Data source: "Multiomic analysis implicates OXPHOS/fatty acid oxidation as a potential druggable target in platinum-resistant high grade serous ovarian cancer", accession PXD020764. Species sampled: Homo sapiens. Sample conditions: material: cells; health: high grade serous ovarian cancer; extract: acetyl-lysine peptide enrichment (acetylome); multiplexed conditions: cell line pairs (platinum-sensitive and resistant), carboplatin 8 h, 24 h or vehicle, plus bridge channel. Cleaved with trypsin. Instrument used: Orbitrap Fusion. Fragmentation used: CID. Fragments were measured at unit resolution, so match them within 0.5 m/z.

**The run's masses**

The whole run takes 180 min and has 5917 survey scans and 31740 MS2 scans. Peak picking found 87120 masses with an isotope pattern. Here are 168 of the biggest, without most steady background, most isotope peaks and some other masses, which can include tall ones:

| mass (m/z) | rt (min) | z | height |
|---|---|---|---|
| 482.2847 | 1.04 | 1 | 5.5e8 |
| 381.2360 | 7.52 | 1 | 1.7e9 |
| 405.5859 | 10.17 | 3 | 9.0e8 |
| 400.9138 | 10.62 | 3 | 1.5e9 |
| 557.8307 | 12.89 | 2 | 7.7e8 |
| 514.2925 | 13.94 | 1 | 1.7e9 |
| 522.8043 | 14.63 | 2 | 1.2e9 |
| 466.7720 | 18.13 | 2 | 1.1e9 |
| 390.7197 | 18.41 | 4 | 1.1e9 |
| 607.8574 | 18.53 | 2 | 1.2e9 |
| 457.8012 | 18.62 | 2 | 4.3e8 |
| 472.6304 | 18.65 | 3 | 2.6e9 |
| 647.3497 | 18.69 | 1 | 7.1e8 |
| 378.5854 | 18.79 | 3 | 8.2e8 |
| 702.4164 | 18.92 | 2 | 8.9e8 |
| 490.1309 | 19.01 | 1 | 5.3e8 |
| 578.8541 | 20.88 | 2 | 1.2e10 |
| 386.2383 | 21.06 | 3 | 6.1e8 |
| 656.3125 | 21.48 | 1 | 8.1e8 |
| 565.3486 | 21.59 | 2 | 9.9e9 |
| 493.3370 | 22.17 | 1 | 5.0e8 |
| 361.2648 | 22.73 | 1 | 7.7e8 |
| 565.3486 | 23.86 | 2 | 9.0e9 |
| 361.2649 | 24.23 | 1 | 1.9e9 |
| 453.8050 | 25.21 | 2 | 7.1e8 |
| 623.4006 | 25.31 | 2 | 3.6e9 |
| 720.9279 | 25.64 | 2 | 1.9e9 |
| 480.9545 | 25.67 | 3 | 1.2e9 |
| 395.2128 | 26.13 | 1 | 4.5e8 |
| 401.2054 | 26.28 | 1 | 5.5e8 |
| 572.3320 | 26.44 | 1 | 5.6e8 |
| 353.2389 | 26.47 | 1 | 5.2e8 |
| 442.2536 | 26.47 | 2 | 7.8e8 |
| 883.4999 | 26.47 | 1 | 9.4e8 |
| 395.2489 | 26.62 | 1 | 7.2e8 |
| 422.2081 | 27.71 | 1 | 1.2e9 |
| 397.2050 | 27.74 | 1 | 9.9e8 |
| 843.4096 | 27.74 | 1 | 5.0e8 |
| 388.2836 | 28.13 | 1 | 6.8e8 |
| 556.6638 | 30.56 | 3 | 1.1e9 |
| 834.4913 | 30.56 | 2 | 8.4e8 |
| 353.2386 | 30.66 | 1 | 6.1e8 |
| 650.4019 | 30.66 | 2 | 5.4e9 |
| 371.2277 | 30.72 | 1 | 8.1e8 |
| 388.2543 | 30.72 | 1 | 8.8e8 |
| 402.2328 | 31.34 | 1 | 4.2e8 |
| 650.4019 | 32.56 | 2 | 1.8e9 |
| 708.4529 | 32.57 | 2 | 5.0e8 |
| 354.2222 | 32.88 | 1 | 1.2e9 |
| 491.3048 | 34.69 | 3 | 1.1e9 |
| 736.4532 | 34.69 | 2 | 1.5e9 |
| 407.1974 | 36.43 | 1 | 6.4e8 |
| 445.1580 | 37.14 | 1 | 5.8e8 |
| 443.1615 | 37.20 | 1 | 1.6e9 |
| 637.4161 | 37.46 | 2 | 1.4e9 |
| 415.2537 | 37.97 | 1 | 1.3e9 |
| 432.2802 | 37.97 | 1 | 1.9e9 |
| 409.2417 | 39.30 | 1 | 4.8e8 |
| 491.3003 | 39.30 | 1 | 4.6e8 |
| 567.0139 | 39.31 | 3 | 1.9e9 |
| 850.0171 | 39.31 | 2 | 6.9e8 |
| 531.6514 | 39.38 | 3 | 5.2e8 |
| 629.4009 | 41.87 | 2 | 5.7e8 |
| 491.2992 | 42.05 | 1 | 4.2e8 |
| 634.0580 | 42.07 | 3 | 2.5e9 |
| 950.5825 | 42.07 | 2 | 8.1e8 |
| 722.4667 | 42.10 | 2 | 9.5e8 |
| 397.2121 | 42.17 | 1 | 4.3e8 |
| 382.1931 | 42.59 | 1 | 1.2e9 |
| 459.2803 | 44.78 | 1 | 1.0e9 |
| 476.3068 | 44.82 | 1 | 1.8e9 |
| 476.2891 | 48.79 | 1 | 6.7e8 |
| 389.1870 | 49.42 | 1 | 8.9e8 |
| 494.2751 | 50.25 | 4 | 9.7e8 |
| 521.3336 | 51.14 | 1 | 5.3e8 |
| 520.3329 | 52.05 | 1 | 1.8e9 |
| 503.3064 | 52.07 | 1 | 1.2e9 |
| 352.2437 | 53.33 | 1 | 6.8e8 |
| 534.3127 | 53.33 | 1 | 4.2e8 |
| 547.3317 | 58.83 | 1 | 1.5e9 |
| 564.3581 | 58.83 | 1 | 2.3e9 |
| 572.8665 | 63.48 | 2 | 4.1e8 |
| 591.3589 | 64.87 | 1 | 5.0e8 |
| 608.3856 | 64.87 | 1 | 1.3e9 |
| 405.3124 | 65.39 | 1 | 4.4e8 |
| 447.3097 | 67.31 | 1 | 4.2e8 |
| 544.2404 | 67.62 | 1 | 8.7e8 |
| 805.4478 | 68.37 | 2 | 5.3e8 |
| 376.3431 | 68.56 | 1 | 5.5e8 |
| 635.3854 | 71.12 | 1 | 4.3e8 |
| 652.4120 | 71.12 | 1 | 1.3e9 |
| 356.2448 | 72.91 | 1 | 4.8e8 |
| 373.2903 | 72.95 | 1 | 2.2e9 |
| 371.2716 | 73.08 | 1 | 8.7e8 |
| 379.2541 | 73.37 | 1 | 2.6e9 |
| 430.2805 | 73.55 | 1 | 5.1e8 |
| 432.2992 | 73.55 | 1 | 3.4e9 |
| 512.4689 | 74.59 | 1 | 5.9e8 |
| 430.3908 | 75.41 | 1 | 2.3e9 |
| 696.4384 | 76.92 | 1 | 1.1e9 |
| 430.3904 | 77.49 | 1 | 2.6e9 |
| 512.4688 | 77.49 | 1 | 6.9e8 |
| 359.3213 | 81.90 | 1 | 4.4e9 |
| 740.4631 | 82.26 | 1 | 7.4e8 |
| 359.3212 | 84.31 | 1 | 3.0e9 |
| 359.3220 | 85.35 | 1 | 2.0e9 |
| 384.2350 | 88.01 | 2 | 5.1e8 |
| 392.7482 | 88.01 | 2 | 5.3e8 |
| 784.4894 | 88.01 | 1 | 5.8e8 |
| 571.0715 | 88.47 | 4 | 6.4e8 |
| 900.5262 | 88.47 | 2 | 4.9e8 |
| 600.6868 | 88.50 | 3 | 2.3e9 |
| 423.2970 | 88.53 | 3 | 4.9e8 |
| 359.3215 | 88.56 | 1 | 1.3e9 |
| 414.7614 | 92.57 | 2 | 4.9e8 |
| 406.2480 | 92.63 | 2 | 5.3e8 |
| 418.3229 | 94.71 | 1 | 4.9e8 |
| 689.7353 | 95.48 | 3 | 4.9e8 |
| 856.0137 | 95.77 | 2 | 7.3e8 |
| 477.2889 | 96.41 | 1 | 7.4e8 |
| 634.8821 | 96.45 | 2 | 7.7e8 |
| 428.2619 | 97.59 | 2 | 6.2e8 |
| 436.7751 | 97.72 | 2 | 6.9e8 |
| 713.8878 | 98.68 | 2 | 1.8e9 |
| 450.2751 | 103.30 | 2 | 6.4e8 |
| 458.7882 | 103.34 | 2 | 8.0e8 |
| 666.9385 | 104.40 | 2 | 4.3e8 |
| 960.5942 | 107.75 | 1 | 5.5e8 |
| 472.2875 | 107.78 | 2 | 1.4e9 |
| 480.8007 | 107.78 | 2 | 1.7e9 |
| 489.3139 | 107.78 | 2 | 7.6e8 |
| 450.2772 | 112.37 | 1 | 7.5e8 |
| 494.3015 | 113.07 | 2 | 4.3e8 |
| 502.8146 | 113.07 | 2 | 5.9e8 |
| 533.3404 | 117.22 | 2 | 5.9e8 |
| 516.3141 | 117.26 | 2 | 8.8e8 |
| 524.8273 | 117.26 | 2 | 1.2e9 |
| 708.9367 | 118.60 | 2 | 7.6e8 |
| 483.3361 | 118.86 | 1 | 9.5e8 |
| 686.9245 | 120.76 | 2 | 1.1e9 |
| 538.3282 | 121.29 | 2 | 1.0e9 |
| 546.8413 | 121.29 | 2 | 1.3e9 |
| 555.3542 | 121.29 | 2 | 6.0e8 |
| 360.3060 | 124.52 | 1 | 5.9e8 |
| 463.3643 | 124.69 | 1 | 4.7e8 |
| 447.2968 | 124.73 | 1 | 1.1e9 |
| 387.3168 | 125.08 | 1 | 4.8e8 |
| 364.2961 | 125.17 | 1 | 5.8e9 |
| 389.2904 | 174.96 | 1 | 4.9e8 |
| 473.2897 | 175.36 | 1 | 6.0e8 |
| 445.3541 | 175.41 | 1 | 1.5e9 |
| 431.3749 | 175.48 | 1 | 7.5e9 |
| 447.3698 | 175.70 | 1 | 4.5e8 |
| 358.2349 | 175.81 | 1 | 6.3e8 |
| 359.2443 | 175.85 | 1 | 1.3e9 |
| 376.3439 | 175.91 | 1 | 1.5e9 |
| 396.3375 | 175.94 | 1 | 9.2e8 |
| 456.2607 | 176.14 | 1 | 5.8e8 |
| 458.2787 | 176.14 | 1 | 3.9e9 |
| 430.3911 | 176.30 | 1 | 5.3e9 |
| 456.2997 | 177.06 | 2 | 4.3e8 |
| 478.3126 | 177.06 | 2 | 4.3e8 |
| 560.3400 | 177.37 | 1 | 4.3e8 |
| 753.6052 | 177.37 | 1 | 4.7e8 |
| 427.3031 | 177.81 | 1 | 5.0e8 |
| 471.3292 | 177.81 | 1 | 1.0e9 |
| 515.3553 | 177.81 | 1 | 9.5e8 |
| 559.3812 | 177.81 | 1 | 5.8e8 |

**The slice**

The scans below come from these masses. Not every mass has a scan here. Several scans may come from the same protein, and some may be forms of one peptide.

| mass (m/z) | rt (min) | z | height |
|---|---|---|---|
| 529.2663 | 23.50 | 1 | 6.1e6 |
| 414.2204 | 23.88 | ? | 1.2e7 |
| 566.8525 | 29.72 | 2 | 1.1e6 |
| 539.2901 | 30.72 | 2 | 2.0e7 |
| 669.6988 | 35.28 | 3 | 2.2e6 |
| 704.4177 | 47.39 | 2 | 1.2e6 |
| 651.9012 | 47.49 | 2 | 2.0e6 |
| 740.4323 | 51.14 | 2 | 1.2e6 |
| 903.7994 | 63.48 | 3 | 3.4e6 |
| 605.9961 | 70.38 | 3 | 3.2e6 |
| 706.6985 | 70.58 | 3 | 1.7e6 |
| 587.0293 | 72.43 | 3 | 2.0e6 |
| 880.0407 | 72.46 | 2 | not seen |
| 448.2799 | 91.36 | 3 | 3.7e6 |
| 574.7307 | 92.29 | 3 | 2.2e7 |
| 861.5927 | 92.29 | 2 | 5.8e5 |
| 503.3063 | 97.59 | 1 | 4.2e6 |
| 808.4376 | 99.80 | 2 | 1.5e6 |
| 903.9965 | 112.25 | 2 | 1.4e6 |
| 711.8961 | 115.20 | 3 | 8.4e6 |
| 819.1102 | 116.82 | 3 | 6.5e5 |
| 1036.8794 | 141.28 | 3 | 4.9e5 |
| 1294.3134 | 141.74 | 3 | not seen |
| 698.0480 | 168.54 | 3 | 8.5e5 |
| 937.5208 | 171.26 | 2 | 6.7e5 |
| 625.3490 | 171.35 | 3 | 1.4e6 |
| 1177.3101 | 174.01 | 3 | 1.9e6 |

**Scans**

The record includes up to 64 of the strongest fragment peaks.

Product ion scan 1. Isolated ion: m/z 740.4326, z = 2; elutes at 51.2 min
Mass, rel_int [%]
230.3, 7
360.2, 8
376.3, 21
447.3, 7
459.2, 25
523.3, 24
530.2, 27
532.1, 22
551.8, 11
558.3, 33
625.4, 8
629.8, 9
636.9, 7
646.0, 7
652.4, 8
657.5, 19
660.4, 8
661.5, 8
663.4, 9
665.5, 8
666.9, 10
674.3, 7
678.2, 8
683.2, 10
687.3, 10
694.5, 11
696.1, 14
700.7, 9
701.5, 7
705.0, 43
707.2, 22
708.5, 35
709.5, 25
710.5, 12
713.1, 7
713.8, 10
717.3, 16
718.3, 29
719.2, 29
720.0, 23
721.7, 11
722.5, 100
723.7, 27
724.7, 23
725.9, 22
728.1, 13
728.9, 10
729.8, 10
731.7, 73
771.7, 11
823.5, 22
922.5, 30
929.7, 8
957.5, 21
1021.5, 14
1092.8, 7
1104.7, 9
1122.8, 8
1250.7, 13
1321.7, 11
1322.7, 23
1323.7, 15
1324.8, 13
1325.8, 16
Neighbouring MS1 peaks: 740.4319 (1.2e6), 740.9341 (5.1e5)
Ion assignments:
  731.7 p-H2O^2+
  558.3 b4
  922.5 y6
  459.2 b3
  523.3 y2
  823.5 y5
  376.3 y1
  957.5 b8
  657.5 b5
  1021.5 y7
  1104.7 b9
  652.4 y3
  360.2 a2
Interpretation: [+229.1629]-GTAVVNGEFK[+229.1629]
Probability: 0.99

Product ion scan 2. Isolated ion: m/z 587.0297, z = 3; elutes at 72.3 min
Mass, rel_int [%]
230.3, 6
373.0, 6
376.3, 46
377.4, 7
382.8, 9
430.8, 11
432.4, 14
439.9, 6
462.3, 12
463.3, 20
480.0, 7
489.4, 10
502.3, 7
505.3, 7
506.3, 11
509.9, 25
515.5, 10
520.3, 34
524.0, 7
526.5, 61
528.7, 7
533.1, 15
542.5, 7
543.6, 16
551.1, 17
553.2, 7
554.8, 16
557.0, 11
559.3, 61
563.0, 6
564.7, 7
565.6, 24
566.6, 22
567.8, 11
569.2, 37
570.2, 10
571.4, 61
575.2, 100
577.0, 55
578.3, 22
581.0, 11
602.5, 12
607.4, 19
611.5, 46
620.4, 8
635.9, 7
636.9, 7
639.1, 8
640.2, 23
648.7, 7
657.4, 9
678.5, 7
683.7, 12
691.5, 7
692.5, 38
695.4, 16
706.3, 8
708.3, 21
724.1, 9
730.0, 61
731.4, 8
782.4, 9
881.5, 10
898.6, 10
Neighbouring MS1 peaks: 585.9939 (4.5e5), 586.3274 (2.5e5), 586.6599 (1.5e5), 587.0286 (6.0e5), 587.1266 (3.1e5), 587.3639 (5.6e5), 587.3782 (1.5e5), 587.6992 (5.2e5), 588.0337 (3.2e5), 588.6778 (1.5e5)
Ion assignments:
  526.5 b8^2+
  577.0 b9^2+
  376.3 y1
  611.5 b10-H2O^2+
  692.5 b12^2+
  520.3 y3
  708.3 y5
  463.3 y2
  607.4 y4
  695.4 b5
  533.1 y8^2+
  432.4 b7-H2O^2+
  567.8 b9-H2O^2+
  881.5 b7
  489.4 y7^2+
  782.4 b6
  382.8 b6-H2O^2+
  639.1 y10^2+
  620.4 b10^2+
  502.3 y3-H2O
  524.0 y8-H2O^2+
  377.4 y1 M+1
  439.9 y6^2+
Interpretation: [+229.1629]-GVPVISVK[+42.0106]TSGSK[+229.1629]
Probability: 0.99

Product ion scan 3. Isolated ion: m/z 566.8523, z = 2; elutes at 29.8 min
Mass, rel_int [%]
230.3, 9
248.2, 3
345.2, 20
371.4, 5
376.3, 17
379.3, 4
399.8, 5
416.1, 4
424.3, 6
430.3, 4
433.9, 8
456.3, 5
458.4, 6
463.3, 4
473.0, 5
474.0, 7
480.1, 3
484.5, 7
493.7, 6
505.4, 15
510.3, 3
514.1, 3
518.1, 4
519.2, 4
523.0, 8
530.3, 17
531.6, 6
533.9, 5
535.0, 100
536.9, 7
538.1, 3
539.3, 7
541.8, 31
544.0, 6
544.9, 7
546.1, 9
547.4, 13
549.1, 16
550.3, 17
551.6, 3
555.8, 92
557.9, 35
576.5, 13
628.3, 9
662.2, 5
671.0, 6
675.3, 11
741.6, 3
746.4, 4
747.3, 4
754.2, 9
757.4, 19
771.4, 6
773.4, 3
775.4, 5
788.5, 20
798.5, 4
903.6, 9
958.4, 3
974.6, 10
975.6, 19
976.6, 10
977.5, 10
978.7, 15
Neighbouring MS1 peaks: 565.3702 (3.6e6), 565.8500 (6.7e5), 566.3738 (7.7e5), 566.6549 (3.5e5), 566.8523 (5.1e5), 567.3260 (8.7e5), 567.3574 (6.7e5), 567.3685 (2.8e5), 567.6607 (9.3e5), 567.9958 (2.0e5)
Ion assignments: none made
Interpretation: unassigned

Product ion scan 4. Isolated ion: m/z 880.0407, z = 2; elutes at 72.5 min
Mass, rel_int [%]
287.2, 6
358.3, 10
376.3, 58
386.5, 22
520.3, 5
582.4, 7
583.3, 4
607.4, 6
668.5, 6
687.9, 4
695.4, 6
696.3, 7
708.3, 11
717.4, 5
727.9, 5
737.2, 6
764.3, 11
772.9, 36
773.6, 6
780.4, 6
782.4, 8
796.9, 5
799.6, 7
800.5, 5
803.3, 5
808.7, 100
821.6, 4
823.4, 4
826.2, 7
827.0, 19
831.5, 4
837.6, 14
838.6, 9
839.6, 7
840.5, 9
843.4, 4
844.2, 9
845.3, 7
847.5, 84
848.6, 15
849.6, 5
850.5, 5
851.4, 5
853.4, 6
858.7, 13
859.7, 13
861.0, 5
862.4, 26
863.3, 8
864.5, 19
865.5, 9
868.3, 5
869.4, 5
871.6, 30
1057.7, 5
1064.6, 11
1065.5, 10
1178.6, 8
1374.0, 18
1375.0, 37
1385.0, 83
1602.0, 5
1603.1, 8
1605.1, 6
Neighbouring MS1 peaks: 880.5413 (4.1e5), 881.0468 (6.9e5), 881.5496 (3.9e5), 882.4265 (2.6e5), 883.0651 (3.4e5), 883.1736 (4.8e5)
The same neutral mass as scan 2, at another charge and at about the same time. Shared peaks include that scan's b5, b6, y1, y3, y4 and y5.
Ion assignments:
  376.3 y1
  386.5 b2
  1374.0 y11
  1064.6 y8
  708.3 y5
  764.3 b6-H2O
  358.3 a2 or y1-H2O
  782.4 b6
  582.4 b4
  737.2 y12^2+
  695.4 b5
  287.2 b1
  607.4 y4
  520.3 y3
Interpretation: [+229.1629]-GVPVISVK[+42.0106]TSGSK[+229.1629]
Probability: 0.99

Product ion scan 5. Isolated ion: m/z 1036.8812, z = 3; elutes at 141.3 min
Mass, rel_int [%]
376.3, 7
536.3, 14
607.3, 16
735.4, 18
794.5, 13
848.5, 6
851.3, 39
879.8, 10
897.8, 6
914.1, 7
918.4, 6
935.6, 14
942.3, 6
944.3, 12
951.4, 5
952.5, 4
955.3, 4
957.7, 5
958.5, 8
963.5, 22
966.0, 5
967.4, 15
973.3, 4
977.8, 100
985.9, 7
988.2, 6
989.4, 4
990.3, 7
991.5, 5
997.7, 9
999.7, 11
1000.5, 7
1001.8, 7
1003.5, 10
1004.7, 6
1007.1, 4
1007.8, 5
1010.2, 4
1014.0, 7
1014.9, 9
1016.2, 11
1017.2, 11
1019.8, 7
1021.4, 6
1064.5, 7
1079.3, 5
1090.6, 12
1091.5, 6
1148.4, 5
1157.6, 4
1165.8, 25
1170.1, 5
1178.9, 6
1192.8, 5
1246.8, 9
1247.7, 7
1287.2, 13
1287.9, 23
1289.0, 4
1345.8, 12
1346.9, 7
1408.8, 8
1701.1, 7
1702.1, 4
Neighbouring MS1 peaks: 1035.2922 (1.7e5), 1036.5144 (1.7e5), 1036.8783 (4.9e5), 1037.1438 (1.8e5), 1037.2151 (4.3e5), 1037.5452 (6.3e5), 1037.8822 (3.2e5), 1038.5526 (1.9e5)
Ion assignments:
  1165.8 y8
  963.5 b15-H2O^2+ or b15-NH3^2+
  735.4 y4
  607.3 y3
  536.3 y2
  935.6 y6
  1246.8 y9-H2O
  1408.8 y11
  1064.5 y7
  376.3 y1
  848.5 y5
Interpretation: [+229.1629]-AC[+57.0215]N[+0.9840]C[+57.0215]LLLK[+42.0106]VNQIGSVTESIQAC[+57.0215]K[+229.1629] selected as M+1
Probability: 0.50
Runners-up: [+229.1629]-AC[+57.0215]NC[+57.0215]LLLK[+42.0106]VN[+0.9840]QIGSVTESIQAC[+57.0215]K[+229.1629] selected as M+1 0.30; [+229.1629]-AC[+57.0215]NC[+57.0215]LLLK[+42.0106]VNQ[+0.9840]IGSVTESIQAC[+57.0215]K[+229.1629] selected as M+1 0.05

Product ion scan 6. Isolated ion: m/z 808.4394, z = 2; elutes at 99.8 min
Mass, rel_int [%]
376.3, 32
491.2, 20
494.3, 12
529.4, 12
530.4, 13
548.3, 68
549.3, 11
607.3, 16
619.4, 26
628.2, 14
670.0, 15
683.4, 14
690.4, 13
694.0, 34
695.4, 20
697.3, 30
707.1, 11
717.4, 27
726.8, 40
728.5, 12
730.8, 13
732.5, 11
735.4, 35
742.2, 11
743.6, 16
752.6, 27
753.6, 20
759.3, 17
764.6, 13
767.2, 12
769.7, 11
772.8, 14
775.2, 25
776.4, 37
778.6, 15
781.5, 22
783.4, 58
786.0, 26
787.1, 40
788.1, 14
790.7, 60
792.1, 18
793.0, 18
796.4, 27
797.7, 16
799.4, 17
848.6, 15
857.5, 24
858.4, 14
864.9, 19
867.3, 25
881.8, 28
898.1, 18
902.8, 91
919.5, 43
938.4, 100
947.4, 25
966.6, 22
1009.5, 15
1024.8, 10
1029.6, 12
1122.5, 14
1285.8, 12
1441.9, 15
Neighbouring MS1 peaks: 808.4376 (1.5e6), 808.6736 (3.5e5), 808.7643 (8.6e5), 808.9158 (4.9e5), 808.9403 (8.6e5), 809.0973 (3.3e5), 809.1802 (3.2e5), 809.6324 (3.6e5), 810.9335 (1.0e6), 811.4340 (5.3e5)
Ion assignments:
  919.5 b6
  735.4 b4
  697.3 y5
  717.4 b4-H2O
  799.4 p-H2O^2+
  607.3 b3
  1009.5 y8
  1441.9 b10
  1122.5 y9
  1285.8 y10
  494.3 b2
Interpretation: [+229.1629]-TYLQALPYFDR
Probability: 0.65

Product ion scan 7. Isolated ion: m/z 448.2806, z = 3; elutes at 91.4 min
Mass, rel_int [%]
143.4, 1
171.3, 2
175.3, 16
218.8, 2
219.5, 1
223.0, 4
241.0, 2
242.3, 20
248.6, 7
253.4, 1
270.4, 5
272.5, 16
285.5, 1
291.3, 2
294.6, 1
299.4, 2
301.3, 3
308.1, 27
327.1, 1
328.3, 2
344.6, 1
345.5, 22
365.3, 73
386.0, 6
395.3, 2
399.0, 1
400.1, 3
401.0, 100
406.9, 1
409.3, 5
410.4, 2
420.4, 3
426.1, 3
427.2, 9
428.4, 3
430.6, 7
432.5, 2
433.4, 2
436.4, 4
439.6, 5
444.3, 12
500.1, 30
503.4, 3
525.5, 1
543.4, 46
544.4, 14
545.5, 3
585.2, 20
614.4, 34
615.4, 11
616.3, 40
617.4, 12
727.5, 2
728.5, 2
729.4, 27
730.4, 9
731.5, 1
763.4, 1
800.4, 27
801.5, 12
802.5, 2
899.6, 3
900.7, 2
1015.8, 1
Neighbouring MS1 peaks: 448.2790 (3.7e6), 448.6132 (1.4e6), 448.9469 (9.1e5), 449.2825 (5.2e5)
Ion assignments:
  401.0 b6^2+
  365.3 b5^2+
  543.4 y4
  616.3 b4
  614.4 y5
  500.1 b8^2+
  800.4 b6
  308.1 y5^2+
  729.4 b5
  345.5 y2
  585.2 b9^2+
  175.3 y1
  272.5 y4^2+
  544.4 y4 M+1
  444.3 y3
  617.4 b4 M+1
  801.5 b6 M+1
  615.4 y5 M+1
  730.4 b5 M+1
  427.2 y3-NH3
  503.4 b3
  301.3 b1
  428.4 y3-NH3 M+1
  899.6 b7
  328.3 y2-NH3
  727.5 y6
  900.7 b7 M+1
Interpretation: [+229.1629]-ADSLLAVVK[+42.0106]R
Probability: 0.99

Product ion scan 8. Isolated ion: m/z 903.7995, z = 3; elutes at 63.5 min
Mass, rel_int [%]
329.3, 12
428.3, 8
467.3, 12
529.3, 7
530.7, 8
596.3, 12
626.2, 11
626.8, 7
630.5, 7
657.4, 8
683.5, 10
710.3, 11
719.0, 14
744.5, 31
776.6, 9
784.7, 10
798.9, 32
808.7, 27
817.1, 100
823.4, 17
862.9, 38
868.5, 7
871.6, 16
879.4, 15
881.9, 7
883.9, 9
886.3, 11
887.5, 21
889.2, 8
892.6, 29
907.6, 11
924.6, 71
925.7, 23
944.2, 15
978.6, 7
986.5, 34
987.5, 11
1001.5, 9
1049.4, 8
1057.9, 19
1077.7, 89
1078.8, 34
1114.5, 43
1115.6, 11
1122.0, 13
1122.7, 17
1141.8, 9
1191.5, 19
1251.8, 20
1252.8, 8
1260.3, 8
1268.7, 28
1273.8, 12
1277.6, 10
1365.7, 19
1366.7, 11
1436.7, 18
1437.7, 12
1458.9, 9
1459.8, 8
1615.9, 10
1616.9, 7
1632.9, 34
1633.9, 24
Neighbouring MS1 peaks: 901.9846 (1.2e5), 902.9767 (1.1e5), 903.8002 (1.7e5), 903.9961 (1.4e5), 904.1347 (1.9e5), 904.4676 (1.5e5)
Ion assignments:
  817.1 y13^2+
  1077.7 b7
  1114.5 y8
  862.9 b13^2+
  986.5 y7
  1078.8 b7 M+1
  1632.9 y13
  798.9 b12^2+
  744.5 b5
  1633.9 y13 M+1
  1251.8 y9
  1191.5 y19^2+
  1365.7 y10
  1057.9 b16^2+
  1436.7 y11
  823.4 y6
  944.2 b14^2+
  719.0 y11^2+
  1122.0 b17^2+
  596.3 y4
  467.3 y3
  1437.7 y11 M+1
  1273.8 b9
  329.3 b1
  1366.7 y10 M+1
  907.6 b6
  1115.6 y8 M+1
  987.5 y7 M+1
  683.5 y10^2+
  1458.9 b11
  1141.8 y18^2+
  1252.8 y9 M+1
  428.3 b2
  1459.8 b11 M+1
  630.5 b4
  529.3 b3
Interpretation: [+229.1629]-VVTTNYK[+42.0106]PVANHQYNIEYER
Probability: 0.99

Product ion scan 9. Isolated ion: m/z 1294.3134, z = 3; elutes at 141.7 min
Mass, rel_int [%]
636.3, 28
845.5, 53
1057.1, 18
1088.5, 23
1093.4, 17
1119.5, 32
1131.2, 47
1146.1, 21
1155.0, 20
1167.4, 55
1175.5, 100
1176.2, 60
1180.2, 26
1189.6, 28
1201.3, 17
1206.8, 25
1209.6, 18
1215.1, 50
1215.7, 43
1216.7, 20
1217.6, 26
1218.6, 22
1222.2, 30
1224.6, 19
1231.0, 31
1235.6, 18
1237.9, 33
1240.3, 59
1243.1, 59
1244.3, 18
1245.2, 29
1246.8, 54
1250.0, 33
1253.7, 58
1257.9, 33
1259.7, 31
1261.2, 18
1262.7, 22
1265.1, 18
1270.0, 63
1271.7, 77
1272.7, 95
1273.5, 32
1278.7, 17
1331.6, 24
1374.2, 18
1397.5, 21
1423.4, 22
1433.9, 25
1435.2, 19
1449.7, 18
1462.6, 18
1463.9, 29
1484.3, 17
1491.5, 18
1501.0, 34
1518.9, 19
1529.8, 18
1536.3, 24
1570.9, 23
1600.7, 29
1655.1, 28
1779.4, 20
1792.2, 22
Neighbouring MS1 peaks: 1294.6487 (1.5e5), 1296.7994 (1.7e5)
Ion assignments:
  1271.7 y9
  1176.2 b19^2+
  1167.4 b19-H2O^2+
  845.5 y5
  1119.5 b18^2+
  1245.2 y19^2+
  1189.6 a9
  636.3 y9^2+
  1217.6 b9
  1218.6 b9 M+1
  1397.5 b23^2+
  1529.8 y11
Interpretation: [+229.1629]-ETINNLDTSSSDFTILQEIEEPSLEPENEK[+229.1629] selected as M+1
Probability: 0.50

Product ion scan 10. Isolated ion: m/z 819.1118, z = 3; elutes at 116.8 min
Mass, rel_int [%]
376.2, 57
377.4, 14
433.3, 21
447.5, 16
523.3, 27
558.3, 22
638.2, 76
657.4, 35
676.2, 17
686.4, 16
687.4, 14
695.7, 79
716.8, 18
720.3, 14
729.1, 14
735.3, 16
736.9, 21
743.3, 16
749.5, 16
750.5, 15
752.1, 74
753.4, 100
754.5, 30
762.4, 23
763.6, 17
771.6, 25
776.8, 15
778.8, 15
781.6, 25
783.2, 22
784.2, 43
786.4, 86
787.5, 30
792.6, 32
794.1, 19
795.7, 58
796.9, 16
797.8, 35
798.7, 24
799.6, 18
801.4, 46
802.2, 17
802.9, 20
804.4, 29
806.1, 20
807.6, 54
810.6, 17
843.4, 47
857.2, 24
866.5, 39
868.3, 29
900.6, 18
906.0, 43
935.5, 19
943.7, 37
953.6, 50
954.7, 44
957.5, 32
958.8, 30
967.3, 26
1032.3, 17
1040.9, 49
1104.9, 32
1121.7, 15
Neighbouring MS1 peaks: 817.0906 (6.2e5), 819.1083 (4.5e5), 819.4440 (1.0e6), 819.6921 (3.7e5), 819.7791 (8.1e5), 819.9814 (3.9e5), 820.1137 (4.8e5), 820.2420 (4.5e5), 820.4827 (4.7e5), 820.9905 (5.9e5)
Compared with scan 1, the neutral mass is about 975.46 Da heavier. The peaks in common include that scan's b4, b5, b8, y1 and y2.
Ion assignments:
  753.4 y4
  695.7 b11^2+
  638.2 b10^2+ or y3
  752.1 b12^2+
  795.7 b13^2+
  376.2 y1
  953.6 y6
  1040.9 b17^2+
  866.5 y5
  657.4 b5
  957.5 b8
  754.5 y4 M+1
  523.3 y2
  967.3 b16^2+
  771.6 b6
  558.3 b4
  686.4 b11-H2O^2+
  735.3 y4-H2O
  377.4 y1 M+1
Interpretation: [+229.1629]-GTAVVNGEFK[+42.0106]DLSLDDFK[+229.1629]
Probability: 0.99

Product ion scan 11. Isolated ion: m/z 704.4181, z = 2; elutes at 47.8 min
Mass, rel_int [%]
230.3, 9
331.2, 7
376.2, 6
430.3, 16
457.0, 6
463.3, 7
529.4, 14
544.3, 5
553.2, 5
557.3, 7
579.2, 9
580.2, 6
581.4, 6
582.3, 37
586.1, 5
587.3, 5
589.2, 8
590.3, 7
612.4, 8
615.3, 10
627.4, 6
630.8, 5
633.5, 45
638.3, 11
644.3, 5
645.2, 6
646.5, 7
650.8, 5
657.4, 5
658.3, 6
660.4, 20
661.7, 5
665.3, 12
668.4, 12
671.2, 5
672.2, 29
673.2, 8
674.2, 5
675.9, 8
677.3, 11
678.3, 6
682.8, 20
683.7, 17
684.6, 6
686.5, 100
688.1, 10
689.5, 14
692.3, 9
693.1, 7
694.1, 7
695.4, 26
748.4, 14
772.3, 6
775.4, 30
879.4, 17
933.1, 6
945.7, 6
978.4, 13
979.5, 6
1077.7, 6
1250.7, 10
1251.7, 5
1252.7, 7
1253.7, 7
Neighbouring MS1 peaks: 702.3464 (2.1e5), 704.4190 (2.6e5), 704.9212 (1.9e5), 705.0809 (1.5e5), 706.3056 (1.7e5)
Ion assignments:
  633.5 y3
  775.4 b5
  695.4 p-H2O^2+
  660.4 b4
  879.4 y5
  430.3 b2
  529.4 b3
  748.4 y4
  978.4 y6
  463.3 y2
  331.2 b1
  376.2 y1
  979.5 y6 M+1
  1077.7 y7
Interpretation: [+229.1629]-TVVMDK[+42.0106]SK[+229.1629]
Probability: 0.99

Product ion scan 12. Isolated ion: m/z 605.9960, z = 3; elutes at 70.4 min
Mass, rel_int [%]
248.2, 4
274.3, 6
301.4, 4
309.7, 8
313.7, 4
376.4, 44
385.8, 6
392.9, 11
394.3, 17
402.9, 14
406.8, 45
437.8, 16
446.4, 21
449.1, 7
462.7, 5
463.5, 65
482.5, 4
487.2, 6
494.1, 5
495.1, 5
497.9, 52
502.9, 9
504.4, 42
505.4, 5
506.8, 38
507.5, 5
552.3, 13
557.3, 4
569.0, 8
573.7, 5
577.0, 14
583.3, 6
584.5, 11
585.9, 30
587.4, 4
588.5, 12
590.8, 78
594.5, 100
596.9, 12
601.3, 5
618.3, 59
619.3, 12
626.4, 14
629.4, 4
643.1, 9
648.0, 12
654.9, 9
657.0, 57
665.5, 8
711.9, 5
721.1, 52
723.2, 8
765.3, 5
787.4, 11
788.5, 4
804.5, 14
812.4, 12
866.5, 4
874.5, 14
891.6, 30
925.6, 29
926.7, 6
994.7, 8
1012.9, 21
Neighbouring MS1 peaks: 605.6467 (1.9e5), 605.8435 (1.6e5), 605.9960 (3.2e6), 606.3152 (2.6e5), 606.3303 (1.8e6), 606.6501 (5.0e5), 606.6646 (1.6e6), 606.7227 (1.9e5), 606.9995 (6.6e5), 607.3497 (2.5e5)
Ion assignments:
  463.5 b5^2+
  618.3 y3
  657.0 b8^2+
  721.1 b9^2+
  497.9 b6-H2O^2+
  406.8 b4^2+
  376.4 y1
  504.4 y2
  506.8 b6^2+
  891.6 y5
  925.6 b5
  446.4 y5^2+
  402.9 y4^2+
  626.4 b3
  804.5 y4
  874.5 y5-NH3
  812.4 b4
  619.3 y3 M+1
  648.0 b8-H2O^2+
  787.4 y4-NH3
  502.9 y6^2+
  994.7 b6-H2O
  309.7 y3^2+
  926.7 b5 M+1
  601.3 y3-NH3
  711.9 b9-H2O^2+
  505.4 y2 M+1
  248.2 b2^2+
  788.5 y4-NH3 M+1
  313.7 b3^2+
Interpretation: [+229.1629]-HQMWLSWNQK[+229.1629]
Probability: 0.99

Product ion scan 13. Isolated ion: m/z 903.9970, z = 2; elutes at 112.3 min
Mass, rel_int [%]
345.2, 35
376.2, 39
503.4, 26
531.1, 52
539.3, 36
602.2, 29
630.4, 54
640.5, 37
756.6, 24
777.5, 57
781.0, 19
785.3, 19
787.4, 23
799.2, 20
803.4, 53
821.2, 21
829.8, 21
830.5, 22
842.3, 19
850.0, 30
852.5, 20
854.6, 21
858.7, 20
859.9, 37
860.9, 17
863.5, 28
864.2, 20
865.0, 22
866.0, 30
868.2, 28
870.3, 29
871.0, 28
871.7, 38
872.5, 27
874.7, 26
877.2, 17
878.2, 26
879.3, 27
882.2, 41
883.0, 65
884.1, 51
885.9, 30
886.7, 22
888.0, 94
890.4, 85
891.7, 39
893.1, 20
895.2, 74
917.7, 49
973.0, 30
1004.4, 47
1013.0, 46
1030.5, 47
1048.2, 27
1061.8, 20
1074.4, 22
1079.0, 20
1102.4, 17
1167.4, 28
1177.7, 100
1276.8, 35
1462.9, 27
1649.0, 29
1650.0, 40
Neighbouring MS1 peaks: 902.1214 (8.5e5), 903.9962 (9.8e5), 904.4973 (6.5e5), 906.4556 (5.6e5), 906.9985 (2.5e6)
Ion assignments:
  1177.7 y7
  890.4 b5
  895.2 p-H2O^2+
  777.5 b4
  630.4 b3
  803.4 y4
  531.1 b2
  917.7 y5
  1004.4 b6
  1030.5 y6
  376.2 y1
  640.5 y3
  539.3 y2
  345.2 b1
  1276.8 y8
  602.2 a3
  1167.4 b7
  1462.9 y9
  503.4 a2
Interpretation: [+229.1629]-DWVFINYTYK[+229.1629]
Probability: 0.50
Runners-up: [+229.1629]-DWVFLNYTYK[+229.1629] 0.50
These differ only by I and L, which have the same mass.

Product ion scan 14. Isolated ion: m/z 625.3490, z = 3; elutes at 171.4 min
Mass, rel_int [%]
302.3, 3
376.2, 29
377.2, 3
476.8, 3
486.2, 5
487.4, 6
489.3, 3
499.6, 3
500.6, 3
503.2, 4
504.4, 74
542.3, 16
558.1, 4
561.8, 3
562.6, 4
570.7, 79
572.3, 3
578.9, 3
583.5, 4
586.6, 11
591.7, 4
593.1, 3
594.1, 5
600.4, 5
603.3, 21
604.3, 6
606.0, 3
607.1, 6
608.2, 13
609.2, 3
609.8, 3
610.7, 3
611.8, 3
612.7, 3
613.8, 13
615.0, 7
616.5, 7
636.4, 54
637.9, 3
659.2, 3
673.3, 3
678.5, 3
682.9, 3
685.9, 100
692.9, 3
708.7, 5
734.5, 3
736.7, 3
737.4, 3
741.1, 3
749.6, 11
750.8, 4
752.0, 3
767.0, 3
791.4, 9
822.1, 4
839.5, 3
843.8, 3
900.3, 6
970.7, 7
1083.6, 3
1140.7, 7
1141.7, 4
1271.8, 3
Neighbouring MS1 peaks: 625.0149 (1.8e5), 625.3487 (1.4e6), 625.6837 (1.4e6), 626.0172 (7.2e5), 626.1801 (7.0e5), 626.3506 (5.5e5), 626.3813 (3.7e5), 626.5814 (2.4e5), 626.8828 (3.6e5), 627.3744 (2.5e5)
Ion assignments:
  685.9 b10^2+
  570.7 b8^2+
  504.4 y2
  636.4 b9^2+
  376.2 y1
  603.3 y3
  542.3 b7^2+
  586.6 y3-NH3
  749.6 b11^2+
  791.4 y5
  1140.7 b8
  970.7 b6
  604.3 y3 M+1
  487.4 y2-NH3
  1141.7 b8 M+1
  1271.8 b9
  1083.6 b7
  839.5 b5
  377.2 y1 M+1
Interpretation: [+229.1629]-DFIFSMLGMVQK[+229.1629]
Probability: 0.99

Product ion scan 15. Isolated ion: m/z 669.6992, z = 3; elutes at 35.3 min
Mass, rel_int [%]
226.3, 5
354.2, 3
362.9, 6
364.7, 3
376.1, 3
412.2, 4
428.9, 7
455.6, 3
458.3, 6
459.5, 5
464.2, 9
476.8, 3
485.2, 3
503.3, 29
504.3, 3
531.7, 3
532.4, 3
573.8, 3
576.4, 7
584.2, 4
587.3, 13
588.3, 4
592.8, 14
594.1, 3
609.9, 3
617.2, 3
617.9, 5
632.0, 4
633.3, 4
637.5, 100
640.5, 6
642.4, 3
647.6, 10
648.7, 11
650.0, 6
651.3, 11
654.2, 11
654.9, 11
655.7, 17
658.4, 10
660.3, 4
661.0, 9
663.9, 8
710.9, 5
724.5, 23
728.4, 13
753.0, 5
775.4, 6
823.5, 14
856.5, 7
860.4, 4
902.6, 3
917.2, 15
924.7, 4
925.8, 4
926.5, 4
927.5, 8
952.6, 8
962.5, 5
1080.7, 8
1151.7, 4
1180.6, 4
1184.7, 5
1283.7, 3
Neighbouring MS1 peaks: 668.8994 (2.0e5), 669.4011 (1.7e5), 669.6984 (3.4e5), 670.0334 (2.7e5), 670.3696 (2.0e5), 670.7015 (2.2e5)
Ion assignments:
  503.3 b3
  724.5 y5
  917.2 b14^2+
  592.8 b9^2+
  823.5 y6
  728.4 b5
  587.3 y4
  464.2 b7^2+ or y11-H2O^3+
  952.6 y7
  1080.7 y8
  927.5 b7
  856.5 b6
  576.4 y9^2+
  458.3 y3
  362.9 y5^2+
  640.5 y10^2+
  775.4 b12^2+
  710.9 b11^2+
  1184.7 b9
  753.0 y12^2+
  412.2 y6^2+
  860.4 b13^2+
  633.3 b10-H2O^2+
  1151.7 y9
  588.3 y4 M+1
  504.3 b3 M+1
  642.4 b10^2+
  476.8 y7^2+
  1283.7 b10
Interpretation: [+229.1629]-TATPQQAQEVHEK[+42.0106]LR
Probability: 0.99

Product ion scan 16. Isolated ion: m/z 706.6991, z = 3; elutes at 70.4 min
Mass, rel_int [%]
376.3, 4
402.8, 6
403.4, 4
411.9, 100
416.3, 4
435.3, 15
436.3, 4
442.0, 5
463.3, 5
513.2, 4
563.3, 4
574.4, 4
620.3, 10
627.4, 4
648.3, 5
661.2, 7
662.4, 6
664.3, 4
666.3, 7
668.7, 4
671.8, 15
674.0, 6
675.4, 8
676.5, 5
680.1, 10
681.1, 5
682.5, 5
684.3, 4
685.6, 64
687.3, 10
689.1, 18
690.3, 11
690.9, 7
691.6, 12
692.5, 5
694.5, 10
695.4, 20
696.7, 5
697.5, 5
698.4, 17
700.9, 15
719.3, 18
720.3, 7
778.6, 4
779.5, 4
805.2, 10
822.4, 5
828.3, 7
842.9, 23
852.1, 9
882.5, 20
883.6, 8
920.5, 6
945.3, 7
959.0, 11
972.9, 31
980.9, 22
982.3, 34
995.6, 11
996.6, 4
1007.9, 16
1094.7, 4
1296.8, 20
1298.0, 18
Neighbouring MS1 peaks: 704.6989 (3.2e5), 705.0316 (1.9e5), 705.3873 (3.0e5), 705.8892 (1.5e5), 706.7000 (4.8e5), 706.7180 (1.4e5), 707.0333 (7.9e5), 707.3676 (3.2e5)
Ion assignments:
  411.9 y7^2+
  972.9 b16^2+
  842.9 b14^2+ or y15-H2O^2+
  882.5 b6
  1296.8 b10
  435.3 y3
  995.6 b7
  620.3 b4
  852.1 y15^2+
  883.6 b6 M+1
  920.5 y8-NH3
  822.4 y7
  778.6 y14^2+
  436.3 y3 M+1
  996.6 b7 M+1
  1094.7 b8
  563.3 b3
  416.3 b2
  574.4 y4-NH3
Interpretation: [+229.1629]-GEFGVYLVSDGSSRPYR
Probability: 0.99

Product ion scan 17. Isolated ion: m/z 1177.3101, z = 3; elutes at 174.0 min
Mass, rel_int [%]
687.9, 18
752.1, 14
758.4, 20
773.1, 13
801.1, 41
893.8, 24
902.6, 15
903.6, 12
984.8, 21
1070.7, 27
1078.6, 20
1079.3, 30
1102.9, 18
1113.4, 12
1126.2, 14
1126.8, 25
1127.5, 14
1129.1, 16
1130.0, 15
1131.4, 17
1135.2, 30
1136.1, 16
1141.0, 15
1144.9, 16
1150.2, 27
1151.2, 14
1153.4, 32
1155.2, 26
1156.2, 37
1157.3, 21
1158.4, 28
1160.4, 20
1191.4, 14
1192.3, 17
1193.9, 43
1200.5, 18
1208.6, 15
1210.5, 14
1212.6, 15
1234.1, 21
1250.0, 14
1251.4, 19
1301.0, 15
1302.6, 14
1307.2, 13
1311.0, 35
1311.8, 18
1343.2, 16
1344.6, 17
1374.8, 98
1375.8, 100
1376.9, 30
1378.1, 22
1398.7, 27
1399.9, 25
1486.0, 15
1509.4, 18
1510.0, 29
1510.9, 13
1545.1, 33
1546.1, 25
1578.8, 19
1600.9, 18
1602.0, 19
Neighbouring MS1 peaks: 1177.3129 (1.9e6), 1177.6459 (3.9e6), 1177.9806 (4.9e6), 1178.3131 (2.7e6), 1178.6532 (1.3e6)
Ion assignments:
  1375.8 y10 M+1
  1374.8 y10
  801.1 b13^2+
  1545.1 y11
  1546.1 y11 M+1
  893.8 b16^2+
  1078.6 b19^2+
  758.4 b5
  1602.0 b13 M+1
  1600.9 b13
  902.6 y6
  773.1 y11^2+
Interpretation: [+229.1629]-ELASQPDVDGFLVGGASLK[+42.0106]PEFVDIINAK[+229.1629]
Probability: 0.90

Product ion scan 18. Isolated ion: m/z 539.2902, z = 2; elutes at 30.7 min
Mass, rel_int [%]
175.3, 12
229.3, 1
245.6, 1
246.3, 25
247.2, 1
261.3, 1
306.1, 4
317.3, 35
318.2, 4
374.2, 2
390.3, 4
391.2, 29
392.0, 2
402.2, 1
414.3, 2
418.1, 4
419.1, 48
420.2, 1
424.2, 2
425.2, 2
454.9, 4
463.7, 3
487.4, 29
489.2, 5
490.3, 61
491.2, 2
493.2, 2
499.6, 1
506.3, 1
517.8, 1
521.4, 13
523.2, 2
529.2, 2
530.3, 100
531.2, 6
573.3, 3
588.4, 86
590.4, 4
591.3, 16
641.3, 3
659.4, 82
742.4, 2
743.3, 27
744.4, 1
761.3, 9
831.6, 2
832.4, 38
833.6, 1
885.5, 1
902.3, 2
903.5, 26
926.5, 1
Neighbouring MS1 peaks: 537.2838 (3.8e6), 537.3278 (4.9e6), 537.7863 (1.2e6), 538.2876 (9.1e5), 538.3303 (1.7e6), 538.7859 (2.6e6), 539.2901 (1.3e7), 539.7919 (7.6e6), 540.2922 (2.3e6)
Ion assignments:
  530.3 p-H2O^2+
  588.4 b4
  490.3 y4
  832.4 b6
  317.3 b1
  487.4 b3
  903.5 b7
  246.3 y2
  591.3 y5
  175.3 y1
  761.3 y7
  573.3 y5-H2O
  491.2 y4 M+1
Interpretation: [+229.1629]-SGITEDAR
Probability: 0.75

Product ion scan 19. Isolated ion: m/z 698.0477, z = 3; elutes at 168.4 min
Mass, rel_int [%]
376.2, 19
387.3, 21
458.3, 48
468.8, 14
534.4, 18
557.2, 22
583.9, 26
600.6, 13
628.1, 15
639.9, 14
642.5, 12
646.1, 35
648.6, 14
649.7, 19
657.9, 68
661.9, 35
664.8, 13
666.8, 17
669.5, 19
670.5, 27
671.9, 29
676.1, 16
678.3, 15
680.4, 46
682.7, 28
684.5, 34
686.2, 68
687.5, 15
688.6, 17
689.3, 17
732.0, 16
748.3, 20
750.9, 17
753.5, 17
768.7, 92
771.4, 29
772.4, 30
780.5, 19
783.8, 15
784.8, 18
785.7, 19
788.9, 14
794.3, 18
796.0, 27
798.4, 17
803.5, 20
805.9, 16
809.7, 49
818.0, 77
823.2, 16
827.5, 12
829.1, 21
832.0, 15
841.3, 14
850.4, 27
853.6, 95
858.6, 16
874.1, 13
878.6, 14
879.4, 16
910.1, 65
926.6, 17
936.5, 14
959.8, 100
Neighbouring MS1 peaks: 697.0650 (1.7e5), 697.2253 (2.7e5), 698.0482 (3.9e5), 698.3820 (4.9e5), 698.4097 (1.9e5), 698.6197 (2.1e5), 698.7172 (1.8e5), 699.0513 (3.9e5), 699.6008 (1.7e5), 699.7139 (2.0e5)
Ion assignments:
  959.8 b16^2+
  768.7 b12^2+
  818.0 b13^2+
  910.1 b15^2+
  458.3 y4
  670.5 y6
  583.9 b9^2+
  557.2 y5
  387.3 y3
  748.3 b5
  534.4 b8^2+
  926.6 y8
  798.4 y7
  879.4 b6
  936.5 b7
Interpretation: [+229.1629]-GTLC[+57.0215]SMGMVQQLVALVR
Probability: 0.90

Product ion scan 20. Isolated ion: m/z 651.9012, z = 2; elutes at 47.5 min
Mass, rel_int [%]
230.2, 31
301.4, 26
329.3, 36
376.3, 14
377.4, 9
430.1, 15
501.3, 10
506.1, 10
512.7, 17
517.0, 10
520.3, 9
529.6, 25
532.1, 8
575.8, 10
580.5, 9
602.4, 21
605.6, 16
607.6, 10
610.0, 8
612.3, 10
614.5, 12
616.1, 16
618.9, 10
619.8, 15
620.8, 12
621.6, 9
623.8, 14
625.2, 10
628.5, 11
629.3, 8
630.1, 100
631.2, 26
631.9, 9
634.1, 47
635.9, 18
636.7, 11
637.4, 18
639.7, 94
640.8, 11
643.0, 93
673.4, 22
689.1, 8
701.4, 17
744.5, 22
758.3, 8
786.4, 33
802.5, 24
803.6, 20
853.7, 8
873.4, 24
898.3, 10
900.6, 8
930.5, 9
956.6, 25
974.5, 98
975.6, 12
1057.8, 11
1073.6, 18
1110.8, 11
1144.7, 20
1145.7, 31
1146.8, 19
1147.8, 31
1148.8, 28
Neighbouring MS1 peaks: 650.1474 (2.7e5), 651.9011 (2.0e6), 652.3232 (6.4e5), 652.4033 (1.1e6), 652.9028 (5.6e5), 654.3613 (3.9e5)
Ion assignments:
  974.5 y9
  643.0 p-H2O^2+
  329.3 b1
  786.4 b6
  956.6 b7
  802.5 y7
  873.4 y8
  673.4 b5
  602.4 b4
  701.4 y6
  430.1 b2
  975.6 y9 M+1
  501.3 b3
Interpretation: [+229.1629]-VTATALK[+42.0106]TAR
Probability: 0.99

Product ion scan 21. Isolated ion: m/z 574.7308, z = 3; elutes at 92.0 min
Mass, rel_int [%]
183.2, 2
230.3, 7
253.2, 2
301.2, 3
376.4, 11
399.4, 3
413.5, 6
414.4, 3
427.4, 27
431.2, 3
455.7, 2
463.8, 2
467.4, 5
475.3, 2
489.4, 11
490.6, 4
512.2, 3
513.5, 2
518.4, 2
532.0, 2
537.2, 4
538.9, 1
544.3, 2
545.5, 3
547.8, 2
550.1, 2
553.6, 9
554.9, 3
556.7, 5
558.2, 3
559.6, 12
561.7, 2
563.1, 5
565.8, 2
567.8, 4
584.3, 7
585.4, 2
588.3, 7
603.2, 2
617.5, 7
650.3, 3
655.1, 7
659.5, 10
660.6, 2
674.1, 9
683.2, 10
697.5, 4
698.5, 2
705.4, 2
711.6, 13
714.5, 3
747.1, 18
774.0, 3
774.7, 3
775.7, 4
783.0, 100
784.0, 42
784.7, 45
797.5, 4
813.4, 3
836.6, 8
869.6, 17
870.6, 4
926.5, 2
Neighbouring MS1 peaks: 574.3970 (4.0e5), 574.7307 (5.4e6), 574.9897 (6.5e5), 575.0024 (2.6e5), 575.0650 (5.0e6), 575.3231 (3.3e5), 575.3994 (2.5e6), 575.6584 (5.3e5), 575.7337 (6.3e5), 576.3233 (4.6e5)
Ion assignments:
  427.4 b5^2+
  869.6 y6
  711.6 y10^2+
  489.4 y2
  376.4 y1
  659.5 y4
  674.1 b10^2+
  836.6 b5-NH3
  584.3 b3
  617.5 b9^2+
  655.1 y9^2+
  697.5 b4
  870.6 y6 M+1
  301.2 b1
  513.5 y7^2+
  585.4 b3 M+1
  660.6 y4 M+1
  698.5 b4 M+1
Interpretation: [+229.1629]-AIK[+42.0106]LRPIAVIK[+229.1629]
Probability: 0.99

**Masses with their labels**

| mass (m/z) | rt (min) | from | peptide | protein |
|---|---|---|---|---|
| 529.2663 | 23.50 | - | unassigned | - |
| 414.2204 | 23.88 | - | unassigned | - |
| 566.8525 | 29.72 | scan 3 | unassigned | - |
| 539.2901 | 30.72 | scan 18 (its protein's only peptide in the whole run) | [+229.1629]-SGITEDAR (uncertain) | MGA, if the peptide is right (rests on one peptide) |
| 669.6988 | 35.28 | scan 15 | [+229.1629]-TATPQQAQEVHEK[+42.0106]LR | TPI1 |
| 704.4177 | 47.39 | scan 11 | [+229.1629]-TVVMDK[+42.0106]SK[+229.1629] | SAFB (or a close relative) |
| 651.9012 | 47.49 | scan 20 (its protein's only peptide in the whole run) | [+229.1629]-VTATALK[+42.0106]TAR | TSR2 (rests on one peptide) |
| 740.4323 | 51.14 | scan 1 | [+229.1629]-GTAVVNGEFK[+229.1629] | PRDX3 |
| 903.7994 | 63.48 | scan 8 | [+229.1629]-VVTTNYK[+42.0106]PVANHQYNIEYER | GTF2F2 |
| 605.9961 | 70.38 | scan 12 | [+229.1629]-HQMWLSWNQK[+229.1629] | PLIN3 |
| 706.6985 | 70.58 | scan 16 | [+229.1629]-GEFGVYLVSDGSSRPYR | NDUFS2 |
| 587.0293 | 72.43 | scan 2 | [+229.1629]-GVPVISVK[+42.0106]TSGSK[+229.1629] | SAFB |
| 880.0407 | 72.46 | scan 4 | [+229.1629]-GVPVISVK[+42.0106]TSGSK[+229.1629] | SAFB |
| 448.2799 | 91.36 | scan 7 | [+229.1629]-ADSLLAVVK[+42.0106]R | SAFB (or a close relative) |
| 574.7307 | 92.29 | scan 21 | [+229.1629]-AIK[+42.0106]LRPIAVIK[+229.1629] | RTCB |
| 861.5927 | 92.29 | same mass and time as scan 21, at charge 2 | [+229.1629]-AIK[+42.0106]LRPIAVIK[+229.1629] | RTCB |
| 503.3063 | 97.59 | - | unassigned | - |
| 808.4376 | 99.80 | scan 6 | [+229.1629]-TYLQALPYFDR (uncertain) | NDUFS2, if the peptide is right |
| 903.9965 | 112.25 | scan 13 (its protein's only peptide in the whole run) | [+229.1629]-DWVFINYTYK[+229.1629] (I or L uncertain) | STK38 (or a close relative) (rests on one peptide) |
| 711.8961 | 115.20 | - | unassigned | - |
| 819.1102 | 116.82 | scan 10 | [+229.1629]-GTAVVNGEFK[+42.0106]DLSLDDFK[+229.1629] | PRDX3 |
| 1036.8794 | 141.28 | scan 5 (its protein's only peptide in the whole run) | [+229.1629]-AC[+57.0215]N[+0.9840]C[+57.0215]LLLK[+42.0106]VNQIGSVTESIQAC[+57.0215]K[+229.1629] selected as M+1 (uncertain) | ENO3 (rests on one peptide) |
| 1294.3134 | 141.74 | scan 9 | [+229.1629]-ETINNLDTSSSDFTILQEIEEPSLEPENEK[+229.1629] selected as M+1 (uncertain) | SAFB, if the peptide is right |
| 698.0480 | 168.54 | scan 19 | [+229.1629]-GTLC[+57.0215]SMGMVQQLVALVR | HSPBP1 |
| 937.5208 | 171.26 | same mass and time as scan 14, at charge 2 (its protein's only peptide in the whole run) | [+229.1629]-DFIFSMLGMVQK[+229.1629] | MB21D2 (rests on one peptide) |
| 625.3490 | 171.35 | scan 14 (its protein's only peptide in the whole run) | [+229.1629]-DFIFSMLGMVQK[+229.1629] | MB21D2 (rests on one peptide) |
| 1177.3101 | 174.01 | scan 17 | [+229.1629]-ELASQPDVDGFLVGGASLK[+42.0106]PEFVDIINAK[+229.1629] | TPI1 |

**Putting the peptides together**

- Scans 1 and 10: 2 peptides of Thioredoxin-dependent peroxide reductase, mitochondrial (PRDX3, P30048). These scans cover residues 74-91 of its 256 residues.
- Scans 2, 4, 7 and 11: 3 peptides of Scaffold attachment factor B1 (SAFB, Q15424). These scans cover residues 286-295 and 563-583 of its 915 residues. 2 of the peptides could also come from a close relative. Scan 9 may belong here too.
- Scans 15 and 17: 2 peptides of Triosephosphate isomerase (TPI1, P60174). These scans cover residues 176-190 and 220-248 of its 249 residues.